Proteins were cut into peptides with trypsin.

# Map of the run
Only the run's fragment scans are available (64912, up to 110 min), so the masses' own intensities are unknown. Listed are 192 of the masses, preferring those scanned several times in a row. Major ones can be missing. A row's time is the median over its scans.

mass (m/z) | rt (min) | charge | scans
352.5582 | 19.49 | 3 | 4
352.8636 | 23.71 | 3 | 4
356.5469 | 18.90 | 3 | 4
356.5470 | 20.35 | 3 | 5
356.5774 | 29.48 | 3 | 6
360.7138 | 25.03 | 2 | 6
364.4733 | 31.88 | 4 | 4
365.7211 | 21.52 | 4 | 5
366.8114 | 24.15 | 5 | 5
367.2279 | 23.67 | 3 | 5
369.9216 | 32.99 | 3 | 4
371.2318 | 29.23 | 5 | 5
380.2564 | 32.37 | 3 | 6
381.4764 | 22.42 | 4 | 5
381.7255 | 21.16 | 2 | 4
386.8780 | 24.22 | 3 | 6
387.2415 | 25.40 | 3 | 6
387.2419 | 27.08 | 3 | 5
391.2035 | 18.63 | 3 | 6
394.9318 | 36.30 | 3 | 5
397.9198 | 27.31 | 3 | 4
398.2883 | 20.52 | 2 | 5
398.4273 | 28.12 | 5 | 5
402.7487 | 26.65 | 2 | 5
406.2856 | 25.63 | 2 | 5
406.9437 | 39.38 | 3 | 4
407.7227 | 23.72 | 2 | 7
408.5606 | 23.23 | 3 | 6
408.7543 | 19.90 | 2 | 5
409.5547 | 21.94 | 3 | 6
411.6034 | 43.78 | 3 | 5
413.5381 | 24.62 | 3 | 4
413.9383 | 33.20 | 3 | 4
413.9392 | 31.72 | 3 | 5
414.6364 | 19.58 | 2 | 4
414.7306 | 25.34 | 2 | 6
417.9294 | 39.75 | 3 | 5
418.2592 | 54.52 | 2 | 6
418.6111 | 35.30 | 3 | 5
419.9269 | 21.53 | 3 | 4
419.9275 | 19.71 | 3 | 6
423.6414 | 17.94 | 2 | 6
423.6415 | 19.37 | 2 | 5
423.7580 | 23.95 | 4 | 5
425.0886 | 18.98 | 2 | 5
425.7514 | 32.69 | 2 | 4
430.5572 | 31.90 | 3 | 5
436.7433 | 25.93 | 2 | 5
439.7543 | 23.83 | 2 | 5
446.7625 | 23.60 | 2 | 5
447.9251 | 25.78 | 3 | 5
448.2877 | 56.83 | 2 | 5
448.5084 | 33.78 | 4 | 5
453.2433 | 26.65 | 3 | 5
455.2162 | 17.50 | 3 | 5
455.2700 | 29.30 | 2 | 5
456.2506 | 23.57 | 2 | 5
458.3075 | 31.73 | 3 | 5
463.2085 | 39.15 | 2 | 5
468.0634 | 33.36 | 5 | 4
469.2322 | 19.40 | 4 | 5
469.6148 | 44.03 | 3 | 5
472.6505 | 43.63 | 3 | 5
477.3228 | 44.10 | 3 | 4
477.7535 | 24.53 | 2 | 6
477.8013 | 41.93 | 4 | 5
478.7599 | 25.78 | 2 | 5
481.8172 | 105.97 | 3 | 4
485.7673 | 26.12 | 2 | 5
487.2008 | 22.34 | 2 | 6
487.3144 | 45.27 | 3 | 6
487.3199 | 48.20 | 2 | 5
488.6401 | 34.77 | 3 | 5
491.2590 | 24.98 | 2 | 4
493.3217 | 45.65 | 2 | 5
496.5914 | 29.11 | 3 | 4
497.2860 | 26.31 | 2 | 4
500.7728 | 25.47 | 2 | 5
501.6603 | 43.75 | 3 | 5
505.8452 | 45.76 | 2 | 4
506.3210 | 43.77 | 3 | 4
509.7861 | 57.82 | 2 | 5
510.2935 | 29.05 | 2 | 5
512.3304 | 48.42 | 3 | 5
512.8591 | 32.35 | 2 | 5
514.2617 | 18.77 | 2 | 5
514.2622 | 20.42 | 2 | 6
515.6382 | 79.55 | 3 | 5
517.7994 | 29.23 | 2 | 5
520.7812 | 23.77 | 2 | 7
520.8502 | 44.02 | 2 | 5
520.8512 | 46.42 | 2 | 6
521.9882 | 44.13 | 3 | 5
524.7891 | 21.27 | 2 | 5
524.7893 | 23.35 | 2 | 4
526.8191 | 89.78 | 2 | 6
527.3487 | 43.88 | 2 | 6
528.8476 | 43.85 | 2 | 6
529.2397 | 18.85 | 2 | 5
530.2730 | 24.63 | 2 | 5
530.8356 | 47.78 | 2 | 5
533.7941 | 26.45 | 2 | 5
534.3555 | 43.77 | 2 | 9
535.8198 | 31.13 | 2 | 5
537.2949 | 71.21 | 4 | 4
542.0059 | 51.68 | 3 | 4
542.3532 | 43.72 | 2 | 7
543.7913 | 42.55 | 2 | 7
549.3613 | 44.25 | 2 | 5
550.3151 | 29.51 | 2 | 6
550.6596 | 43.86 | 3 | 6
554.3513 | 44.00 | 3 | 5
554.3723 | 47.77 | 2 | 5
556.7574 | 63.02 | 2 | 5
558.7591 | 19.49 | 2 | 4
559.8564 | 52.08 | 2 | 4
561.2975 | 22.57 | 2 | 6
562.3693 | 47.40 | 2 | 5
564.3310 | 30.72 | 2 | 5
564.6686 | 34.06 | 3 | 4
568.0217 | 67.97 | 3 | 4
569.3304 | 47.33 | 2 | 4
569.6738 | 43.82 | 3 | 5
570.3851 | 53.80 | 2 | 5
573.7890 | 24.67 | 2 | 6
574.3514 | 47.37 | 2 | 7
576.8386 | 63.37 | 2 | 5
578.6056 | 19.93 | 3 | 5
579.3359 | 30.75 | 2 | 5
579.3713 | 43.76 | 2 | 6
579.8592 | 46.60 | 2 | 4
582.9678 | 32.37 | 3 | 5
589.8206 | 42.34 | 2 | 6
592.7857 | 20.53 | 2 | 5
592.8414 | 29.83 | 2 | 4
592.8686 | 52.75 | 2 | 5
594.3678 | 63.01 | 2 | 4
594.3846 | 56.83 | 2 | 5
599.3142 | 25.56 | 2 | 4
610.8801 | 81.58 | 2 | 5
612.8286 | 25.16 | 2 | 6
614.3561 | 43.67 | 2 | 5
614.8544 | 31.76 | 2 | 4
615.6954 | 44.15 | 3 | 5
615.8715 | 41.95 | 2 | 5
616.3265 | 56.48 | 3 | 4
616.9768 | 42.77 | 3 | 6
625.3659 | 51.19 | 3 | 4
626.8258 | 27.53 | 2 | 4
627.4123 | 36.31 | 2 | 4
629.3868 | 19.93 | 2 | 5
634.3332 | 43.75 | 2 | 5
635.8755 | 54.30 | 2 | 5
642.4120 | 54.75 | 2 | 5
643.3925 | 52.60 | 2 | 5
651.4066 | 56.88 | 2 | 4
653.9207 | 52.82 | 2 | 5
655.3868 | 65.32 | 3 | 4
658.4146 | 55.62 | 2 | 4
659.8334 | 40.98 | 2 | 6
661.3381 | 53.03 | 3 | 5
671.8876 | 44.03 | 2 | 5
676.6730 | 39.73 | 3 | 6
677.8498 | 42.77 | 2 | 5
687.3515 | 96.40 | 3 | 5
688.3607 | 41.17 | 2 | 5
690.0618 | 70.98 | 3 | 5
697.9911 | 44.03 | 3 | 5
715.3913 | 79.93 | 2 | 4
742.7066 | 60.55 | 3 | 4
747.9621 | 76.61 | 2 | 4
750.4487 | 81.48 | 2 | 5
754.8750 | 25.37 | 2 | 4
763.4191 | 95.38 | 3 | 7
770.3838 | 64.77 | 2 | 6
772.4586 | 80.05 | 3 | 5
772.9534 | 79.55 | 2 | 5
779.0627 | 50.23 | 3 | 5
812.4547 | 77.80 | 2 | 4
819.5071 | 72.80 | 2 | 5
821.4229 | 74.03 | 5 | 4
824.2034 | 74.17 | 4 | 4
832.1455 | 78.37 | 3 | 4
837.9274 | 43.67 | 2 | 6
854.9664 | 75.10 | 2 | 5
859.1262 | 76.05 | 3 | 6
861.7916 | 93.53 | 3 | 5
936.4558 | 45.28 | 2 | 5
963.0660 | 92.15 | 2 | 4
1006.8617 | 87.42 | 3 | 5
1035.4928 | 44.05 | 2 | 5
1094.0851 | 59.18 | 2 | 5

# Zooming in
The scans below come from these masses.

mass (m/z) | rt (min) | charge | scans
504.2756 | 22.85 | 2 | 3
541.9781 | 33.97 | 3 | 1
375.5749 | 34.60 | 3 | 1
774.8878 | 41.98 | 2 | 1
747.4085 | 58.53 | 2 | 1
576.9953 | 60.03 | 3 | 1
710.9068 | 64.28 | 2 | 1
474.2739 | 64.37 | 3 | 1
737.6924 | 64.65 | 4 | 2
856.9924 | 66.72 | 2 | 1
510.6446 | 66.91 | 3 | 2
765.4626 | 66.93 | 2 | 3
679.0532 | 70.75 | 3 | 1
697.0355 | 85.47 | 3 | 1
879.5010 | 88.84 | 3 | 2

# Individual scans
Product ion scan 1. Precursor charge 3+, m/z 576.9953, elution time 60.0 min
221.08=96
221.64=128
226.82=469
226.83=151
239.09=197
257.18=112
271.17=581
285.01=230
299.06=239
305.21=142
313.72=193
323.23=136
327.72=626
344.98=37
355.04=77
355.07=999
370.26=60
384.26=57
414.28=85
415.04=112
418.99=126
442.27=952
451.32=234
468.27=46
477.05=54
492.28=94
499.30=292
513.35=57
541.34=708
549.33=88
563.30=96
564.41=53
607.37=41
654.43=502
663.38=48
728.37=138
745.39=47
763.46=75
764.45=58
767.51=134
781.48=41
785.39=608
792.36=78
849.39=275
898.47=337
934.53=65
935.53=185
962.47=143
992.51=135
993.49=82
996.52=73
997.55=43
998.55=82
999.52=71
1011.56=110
Peptide: (tmtpro)-HVLIIGGGDGAM(ox)LR
Certainty: near certain, 99%
Other possibilities: -
Peak labels:
221.64  b1++
271.17  b2++
305.21  tag ion
327.72  b3++
384.26  b4++
414.28  a1
442.27  b1
499.30  y5-CH4SO
513.35  a2
541.34  b2
563.30  y5
654.43  b3
728.37  y8-CH4SO
767.51  b4
785.39  y9-CH4SO
792.36  y8
849.39  y9
898.47  y10-CH4SO
962.47  y10
1011.56  y11-CH4SO

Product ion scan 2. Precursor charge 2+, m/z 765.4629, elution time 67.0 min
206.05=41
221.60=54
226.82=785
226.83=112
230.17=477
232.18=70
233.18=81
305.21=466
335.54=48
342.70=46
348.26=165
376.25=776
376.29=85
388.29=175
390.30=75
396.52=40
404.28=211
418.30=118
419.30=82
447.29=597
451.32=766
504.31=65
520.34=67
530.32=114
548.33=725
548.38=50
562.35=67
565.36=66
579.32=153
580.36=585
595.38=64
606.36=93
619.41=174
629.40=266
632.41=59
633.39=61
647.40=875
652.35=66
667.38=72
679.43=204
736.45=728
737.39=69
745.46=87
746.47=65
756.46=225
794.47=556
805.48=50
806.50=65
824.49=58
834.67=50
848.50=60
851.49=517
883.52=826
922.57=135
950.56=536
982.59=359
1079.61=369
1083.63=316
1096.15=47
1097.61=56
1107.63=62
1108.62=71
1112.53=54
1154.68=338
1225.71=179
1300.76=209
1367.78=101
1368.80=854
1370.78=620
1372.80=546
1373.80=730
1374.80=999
Peptide: (tmtpro)-AATVFGVEK(tmtpro)
Certainty: near certain, 99%
Other possibilities: -
Peak labels:
305.21  tag ion
348.26  a1
376.25  b1
419.30  a2
447.29  b2
451.32  y1
520.34  a3
530.32  b3-H2O
548.33  b3
562.35  y2-H2O
580.36  y2
619.41  a4
629.40  b4-H2O
647.40  b4
679.43  y3
736.45  y4
756.46  precursor-H2O++
794.47  b5
851.49  b6
883.52  y5
922.57  a7
950.56  b7
982.59  y6
1079.61  b8
1083.63  y7
1154.68  y8

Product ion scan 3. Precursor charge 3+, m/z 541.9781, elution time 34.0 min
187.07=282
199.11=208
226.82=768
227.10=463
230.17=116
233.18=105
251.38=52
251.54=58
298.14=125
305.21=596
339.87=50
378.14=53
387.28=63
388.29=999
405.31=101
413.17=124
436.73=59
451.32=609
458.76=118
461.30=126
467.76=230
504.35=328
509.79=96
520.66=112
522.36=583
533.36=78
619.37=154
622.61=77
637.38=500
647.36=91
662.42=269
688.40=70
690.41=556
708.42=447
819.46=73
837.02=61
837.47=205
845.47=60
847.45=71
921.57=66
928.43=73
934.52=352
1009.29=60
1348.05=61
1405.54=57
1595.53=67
Peptide: ADAK(tmtpro)PEADAK(tmtpro)
Certainty: near certain, 99%
Other possibilities: -
Peak labels:
187.07  b2
199.11  int. PE-CO
227.10  int. PE
298.14  int. PEA
305.21  tag ion
413.17  int. PEAD
451.32  y1
458.76  b6++
467.76  y6++
504.35  y2-H2O
522.36  y2
619.37  y3-H2O
637.38  y3
662.42  a4
690.41  b4
708.42  y4
819.46  y5-H2O
837.47  y5
934.52  y6

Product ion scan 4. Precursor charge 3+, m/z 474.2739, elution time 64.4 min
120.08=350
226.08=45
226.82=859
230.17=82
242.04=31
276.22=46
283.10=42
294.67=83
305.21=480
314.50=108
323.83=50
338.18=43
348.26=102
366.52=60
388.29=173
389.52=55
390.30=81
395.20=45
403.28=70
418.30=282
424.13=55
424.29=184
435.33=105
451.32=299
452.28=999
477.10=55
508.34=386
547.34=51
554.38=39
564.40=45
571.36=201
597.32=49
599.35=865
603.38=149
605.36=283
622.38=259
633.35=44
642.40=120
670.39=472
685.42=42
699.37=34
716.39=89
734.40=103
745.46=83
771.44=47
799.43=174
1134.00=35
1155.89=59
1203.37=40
Peptide: (tmtpro)-FFAENGK(tmtpro)
Certainty: near certain, 99%
Other possibilities: -
Peak labels:
120.08  Imm-F
305.21  tag ion
424.29  a1
451.32  y1
452.28  b1
508.34  y2
571.36  a2
599.35  b2
605.36  y3-NH3
622.38  y3
642.40  a3
670.39  b3
734.40  y4-NH3
771.44  a4
799.43  b4

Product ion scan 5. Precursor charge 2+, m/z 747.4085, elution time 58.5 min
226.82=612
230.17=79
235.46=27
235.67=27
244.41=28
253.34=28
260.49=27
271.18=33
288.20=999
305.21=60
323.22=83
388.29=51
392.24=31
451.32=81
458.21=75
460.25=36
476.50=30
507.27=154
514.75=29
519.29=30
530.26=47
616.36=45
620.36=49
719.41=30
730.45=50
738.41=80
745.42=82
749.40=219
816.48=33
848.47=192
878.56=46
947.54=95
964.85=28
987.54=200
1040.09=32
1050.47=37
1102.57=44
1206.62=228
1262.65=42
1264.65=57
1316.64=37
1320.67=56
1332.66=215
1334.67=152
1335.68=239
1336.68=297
Peptide: (tmtpro)-SDIEVVSGDIR
Certainty: near certain, 99%
Other possibilities: -
Peak labels:
271.18  y2-NH3
288.20  y2
305.21  tag ion
392.24  b1
460.25  y4
507.27  b2
530.26  y5-NH3
620.36  b3
738.41  precursor-H2O++
745.42  y7
749.40  b4
848.47  b5
947.54  b6
987.54  y9
1102.57  y10
1206.62  b9

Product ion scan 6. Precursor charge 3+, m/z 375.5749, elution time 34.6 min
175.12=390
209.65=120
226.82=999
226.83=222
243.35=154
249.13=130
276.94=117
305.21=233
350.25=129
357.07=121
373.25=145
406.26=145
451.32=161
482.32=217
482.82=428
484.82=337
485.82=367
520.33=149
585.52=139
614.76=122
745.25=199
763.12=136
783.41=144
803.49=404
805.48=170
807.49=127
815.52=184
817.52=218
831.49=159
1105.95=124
Peptide: unassigned

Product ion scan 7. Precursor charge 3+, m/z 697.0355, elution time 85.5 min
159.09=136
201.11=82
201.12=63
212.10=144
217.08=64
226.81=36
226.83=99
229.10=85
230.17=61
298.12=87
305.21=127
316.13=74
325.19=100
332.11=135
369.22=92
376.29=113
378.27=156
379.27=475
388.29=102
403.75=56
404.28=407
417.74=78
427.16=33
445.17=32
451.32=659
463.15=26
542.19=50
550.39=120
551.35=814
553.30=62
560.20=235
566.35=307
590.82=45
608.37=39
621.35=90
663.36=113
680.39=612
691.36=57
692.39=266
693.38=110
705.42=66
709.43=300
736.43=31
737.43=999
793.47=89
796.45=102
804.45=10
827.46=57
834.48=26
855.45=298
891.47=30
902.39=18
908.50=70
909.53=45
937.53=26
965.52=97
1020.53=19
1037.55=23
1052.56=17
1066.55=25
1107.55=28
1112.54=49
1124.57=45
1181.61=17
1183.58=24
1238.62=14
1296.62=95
Peptide: (tmtpro)-VFWPMSEDINDK(tmtpro)
Certainty: near certain, 99%
Other possibilities: -
Peak labels:
159.09  Imm-W
201.11  int. PM-CO
217.08  int. SE
229.10  int. PM
298.12  int. PMS-H2O
305.21  tag ion
316.13  int. PMS
332.11  int. SED
376.29  a1
404.28  b1
445.17  int. PMSE
451.32  y1
463.15  int. MSED
551.35  b2
560.20  int. PMSED
566.35  y2
663.36  y3-NH3
680.39  y3
691.36  precursor-NH3+++
709.43  a3
737.43  b3
793.47  y4
834.48  b4
891.47  y5-NH3
908.50  y5
937.53  a5
965.52  b5
1037.55  y6
1052.56  b6
1107.55  y7-NH3
1124.57  y7
1296.62  b8
Apparently also in the isolation window: (tmtpro)-GGTTAYPNLLDMVK(tmtpro) [z=3] - y2 550.39, b4 621.35, b5 692.39, y4 796.45, b6 855.45, b8 1066.55

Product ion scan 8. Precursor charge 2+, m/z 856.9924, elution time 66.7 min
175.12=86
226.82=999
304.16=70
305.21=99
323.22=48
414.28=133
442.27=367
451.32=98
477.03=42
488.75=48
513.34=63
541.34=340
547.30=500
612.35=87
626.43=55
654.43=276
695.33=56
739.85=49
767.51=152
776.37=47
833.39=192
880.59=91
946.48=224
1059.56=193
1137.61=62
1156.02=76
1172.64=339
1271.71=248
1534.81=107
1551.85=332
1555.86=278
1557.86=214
Against scan 1, the neutral mass is about 15.99 Da lighter. Shared peaks include scan 1's b1, b2, b3 and b4. Shifted by that mass: scan 1's y5 to 547.30, y8 to 776.37, y9 to 833.39, y10 to 946.48.
Peptide: (tmtpro)-HVLIIGGGDGAMLR
Certainty: near certain, 99%
Other possibilities: -
Peak labels:
175.12  y1
305.21  tag ion
414.28  a1
442.27  b1
513.34  a2
541.34  b2
547.30  y5
612.35  b10++
626.43  a3
654.43  b3
767.51  b4
776.37  y8
833.39  y9
880.59  b5
946.48  y10
1059.56  y11
1172.64  y12
1271.71  y13

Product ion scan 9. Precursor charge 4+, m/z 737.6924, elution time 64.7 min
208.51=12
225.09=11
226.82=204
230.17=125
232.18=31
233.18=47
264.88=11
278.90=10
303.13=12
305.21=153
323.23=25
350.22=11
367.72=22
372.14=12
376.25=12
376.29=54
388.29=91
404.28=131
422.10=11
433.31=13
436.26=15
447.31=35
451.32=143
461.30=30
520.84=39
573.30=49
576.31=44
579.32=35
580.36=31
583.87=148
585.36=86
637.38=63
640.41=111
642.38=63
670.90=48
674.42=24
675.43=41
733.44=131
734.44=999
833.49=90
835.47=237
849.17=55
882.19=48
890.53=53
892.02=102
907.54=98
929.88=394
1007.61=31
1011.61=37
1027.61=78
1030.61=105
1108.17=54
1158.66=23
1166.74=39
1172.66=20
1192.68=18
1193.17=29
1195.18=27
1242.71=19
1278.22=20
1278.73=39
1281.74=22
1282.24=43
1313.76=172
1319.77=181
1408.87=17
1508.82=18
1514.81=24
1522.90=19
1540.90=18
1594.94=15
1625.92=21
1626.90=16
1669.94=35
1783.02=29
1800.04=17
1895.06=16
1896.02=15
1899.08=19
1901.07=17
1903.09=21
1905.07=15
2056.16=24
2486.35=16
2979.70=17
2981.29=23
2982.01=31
Peptide: (tmtpro)-AGTAQK(tmtpro)LILNM(ox)LSTGLM(ox)IK(tmtpro)
Certainty: long shot, 25%
Other possibilities: -
Peak labels:
305.21  tag ion
376.25  b1
433.31  y1-H2O
451.32  y1
733.44  precursor-NH3++++
835.47  y12++
892.02  y13++
1108.17  y14++
1192.68  b17++
1193.17  b17++ 13C
1278.22  y18-NH3++
1278.73  y18-NH3++ 13C
1669.94  y12
1783.02  y13

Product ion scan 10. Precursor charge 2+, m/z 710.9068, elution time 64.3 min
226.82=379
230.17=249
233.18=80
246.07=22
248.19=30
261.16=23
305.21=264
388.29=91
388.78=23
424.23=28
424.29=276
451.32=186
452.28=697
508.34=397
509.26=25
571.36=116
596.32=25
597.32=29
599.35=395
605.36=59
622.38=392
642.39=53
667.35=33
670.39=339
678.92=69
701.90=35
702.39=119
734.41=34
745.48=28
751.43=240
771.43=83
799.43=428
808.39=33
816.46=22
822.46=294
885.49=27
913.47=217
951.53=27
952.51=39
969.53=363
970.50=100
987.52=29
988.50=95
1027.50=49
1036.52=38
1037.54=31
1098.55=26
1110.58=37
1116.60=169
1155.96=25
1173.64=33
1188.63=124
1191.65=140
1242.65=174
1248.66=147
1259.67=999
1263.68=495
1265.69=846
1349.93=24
The same neutral mass as scan 4, at another charge and at about the same time. The peaks in common include scan 4's b1, b2, b3, b4, y1, y2 and y3.
Peptide: (tmtpro)-FFAENGK(tmtpro)
Certainty: near certain, 99%
Other possibilities: -
Peak labels:
305.21  tag ion
424.29  a1
451.32  y1
452.28  b1
508.34  y2
571.36  a2
599.35  b2
605.36  y3-NH3
622.38  y3
642.39  a3
670.39  b3
701.90  precursor-H2O++
702.39  precursor-NH3++
734.41  y4-NH3
751.43  y4
771.43  a4
799.43  b4
822.46  y5
913.47  b5
951.53  y6-H2O
952.51  y6-NH3
969.53  y6
970.50  b6

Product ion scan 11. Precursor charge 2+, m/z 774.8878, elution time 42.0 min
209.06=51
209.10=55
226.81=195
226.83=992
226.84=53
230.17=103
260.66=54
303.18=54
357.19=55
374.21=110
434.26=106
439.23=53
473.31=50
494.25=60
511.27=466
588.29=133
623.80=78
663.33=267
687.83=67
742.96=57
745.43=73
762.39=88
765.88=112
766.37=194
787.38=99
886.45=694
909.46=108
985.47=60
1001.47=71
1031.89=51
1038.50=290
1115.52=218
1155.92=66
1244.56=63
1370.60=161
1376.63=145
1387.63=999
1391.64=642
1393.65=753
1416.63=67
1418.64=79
Peptide: (tmtpro)-ENDVFEHAGAR
Certainty: near certain, 99%
Other possibilities: -
Peak labels:
209.10  int. HA
303.18  y3
357.19  y4-NH3
374.21  y4
434.26  b1
494.25  y5-NH3
511.27  y5
588.29  b7++
623.80  b8++
663.33  b3
687.83  b10++
762.39  b4
765.88  precursor-H2O++
766.37  precursor-NH3++
787.38  y7
886.45  y8
909.46  b5
1001.47  y9
1038.50  b6
1115.52  y10

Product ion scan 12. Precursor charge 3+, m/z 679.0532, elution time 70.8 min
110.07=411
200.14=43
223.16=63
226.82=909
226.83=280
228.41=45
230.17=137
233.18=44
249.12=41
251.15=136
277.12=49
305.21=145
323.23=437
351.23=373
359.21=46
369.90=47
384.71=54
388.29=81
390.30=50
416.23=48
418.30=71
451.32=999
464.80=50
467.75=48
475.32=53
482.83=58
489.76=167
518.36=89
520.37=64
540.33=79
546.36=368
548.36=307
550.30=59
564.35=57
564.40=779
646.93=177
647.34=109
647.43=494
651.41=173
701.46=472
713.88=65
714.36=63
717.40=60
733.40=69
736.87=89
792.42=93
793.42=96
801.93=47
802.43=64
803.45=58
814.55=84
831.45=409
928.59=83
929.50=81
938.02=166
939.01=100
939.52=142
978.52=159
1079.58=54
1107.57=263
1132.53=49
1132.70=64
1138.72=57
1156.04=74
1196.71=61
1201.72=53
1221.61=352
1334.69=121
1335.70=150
Peptide: (tmtpro)-QISTN(-nh3)FENIHLK(tmtpro)
Certainty: likely, 65%
Other possibilities: -
Peak labels:
110.07  Imm-H
223.16  int. IH-CO
249.12  int. FE-CO
251.15  int. IH
277.12  int. FE
305.21  tag ion
351.23  y3++
451.32  y1
464.80  y5++
518.36  a2
546.36  b2
564.40  y2
701.46  y3
717.40  b4-NH3
793.42  y11-NH3++
803.45  a5
814.55  y4
831.45  b5
928.59  y5
978.52  b6
1107.57  b7
1221.61  b8
1334.69  b9
1335.70  b9 13C

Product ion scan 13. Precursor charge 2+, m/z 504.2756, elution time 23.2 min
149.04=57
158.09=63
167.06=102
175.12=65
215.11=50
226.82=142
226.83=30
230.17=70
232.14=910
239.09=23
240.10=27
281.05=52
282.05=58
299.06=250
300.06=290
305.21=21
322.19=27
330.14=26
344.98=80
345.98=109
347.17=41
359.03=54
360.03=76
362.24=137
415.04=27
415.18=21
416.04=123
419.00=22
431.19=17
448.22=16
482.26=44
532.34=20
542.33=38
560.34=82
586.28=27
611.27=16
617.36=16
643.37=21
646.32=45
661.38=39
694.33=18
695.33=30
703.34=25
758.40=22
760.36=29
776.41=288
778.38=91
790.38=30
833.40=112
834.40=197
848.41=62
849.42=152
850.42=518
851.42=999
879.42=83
Peptide: (tmtpro)-GPTTDGR
Certainty: near certain, 98%
Other possibilities: -
Peak labels:
158.09  y1-NH3
175.12  y1
215.11  y2-NH3
232.14  y2
305.21  tag ion
330.14  y3-NH3
347.17  y3
362.24  b1
415.18  int. PTTD
431.19  y4-NH3
448.22  y4
532.34  a3
542.33  b3-H2O
560.34  b3
643.37  b4-H2O
646.32  y6
661.38  b4
758.40  b5-H2O
776.41  b5

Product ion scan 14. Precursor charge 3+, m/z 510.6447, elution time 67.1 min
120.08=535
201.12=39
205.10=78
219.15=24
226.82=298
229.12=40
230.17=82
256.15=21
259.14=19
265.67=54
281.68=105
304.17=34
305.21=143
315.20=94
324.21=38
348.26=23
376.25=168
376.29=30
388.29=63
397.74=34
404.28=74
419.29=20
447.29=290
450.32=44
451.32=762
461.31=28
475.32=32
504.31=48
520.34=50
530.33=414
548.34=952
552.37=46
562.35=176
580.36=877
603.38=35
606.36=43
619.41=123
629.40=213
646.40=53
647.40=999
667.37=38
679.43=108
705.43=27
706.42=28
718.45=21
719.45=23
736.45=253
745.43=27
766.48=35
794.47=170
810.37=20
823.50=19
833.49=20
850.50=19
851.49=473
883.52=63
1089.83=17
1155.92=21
The same neutral mass as scan 2, in a different charge state and at about the same time. The peaks in common include that scan's b4, b5, b6, y1, y2, y3, y4 and y5.
Peptide: (tmtpro)-AATVFGVEK(tmtpro)
Certainty: near certain, 99%
Other possibilities: -
Peak labels:
120.08  Imm-F
201.12  int. TV
205.10  int. FG
229.12  int. VE
281.68  y2-H2O++
304.17  int. VFG
305.21  tag ion
348.26  a1
376.25  b1
419.29  a2
447.29  b2
451.32  y1
520.34  a3
530.33  b3-H2O
548.34  b3
562.35  y2-H2O
580.36  y2
619.41  a4
629.40  b4-H2O
647.40  b4
679.43  y3
736.45  y4
766.48  a5
794.47  b5
823.50  a6
833.49  b6-H2O
851.49  b6
883.52  y5

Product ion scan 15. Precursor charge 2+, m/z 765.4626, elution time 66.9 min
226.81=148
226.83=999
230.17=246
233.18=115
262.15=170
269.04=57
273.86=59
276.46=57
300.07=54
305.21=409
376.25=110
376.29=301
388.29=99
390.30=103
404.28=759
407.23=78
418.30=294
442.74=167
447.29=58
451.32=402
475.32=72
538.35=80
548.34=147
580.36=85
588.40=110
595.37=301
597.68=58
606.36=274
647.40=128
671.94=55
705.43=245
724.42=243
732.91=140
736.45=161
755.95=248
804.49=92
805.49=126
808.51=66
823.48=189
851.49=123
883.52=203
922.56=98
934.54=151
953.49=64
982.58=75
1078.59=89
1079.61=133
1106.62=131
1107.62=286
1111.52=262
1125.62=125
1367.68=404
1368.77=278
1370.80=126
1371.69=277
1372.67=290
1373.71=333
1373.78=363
The same precursor as scan 2 and at about the same time. Shared peaks include that scan's b4, b6, b8, y1, y2, y4, y5 and y6.
Peptide: (tmtpro)-AATVFGVEK(tmtpro)
Certainty: very likely, 90%
Other possibilities: -
Peak labels:
305.21  tag ion
376.25  b1
447.29  b2
451.32  y1
548.34  b3
580.36  y2
647.40  b4
736.45  y4
851.49  b6
883.52  y5
982.58  y6
1079.61  b8

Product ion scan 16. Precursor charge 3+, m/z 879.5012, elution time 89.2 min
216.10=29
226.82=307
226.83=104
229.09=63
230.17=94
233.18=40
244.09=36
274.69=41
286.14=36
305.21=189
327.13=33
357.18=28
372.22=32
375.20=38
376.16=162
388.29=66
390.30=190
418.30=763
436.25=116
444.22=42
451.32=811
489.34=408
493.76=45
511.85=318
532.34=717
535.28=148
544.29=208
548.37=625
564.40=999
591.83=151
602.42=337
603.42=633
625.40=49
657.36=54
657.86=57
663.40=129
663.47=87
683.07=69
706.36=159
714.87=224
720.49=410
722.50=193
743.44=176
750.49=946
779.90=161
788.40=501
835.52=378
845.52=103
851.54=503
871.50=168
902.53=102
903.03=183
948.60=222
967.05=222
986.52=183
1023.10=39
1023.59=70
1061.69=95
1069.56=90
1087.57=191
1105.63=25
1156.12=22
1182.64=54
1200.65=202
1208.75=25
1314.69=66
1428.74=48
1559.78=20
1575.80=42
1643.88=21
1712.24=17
Peptide: (tmtpro)-LNPNQDTINNFLLN(deam)GVIK(tmtpro)
Certainty: near certain, 99%
Other possibilities: -
Peak labels:
216.10  int. QD-CO
229.09  int. NN
244.09  int. QD
286.14  int. LN(deam)G
305.21  tag ion
375.20  int. NFL
376.16  int. NNF
390.30  a1
418.30  b1
451.32  y1
532.34  b2
564.40  y2
663.47  y3
720.49  y4
743.44  b4
835.52  y5
871.50  b5
948.60  y6
986.52  b6
1061.69  y7
1069.56  b7-H2O
1087.57  b7
1182.64  b8-H2O
1200.65  b8
1208.75  y8
1314.69  b9
1428.74  b10
1575.80  b11

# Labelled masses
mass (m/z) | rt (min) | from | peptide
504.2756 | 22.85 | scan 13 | (tmtpro)-GPTTDGR
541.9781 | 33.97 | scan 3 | ADAK(tmtpro)PEADAK(tmtpro)
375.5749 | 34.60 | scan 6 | unknown
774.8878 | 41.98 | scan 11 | (tmtpro)-ENDVFEHAGAR
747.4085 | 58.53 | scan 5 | (tmtpro)-SDIEVVSGDIR
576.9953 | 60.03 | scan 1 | (tmtpro)-HVLIIGGGDGAM(ox)LR
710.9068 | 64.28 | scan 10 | (tmtpro)-FFAENGK(tmtpro)
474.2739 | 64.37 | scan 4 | (tmtpro)-FFAENGK(tmtpro)
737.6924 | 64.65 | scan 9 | (tmtpro)-AGTAQK(tmtpro)LILNM(ox)LSTGLM(ox)IK(tmtpro) (only a guess)
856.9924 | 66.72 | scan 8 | (tmtpro)-HVLIIGGGDGAMLR
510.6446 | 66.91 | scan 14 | (tmtpro)-AATVFGVEK(tmtpro)
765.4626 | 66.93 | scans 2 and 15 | (tmtpro)-AATVFGVEK(tmtpro)
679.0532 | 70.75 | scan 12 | (tmtpro)-QISTN(-nh3)FENIHLK(tmtpro) (uncertain)
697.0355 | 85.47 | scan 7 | (tmtpro)-VFWPMSEDINDK(tmtpro)
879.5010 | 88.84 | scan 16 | (tmtpro)-LNPNQDTINNFLLN(deam)GVIK(tmtpro)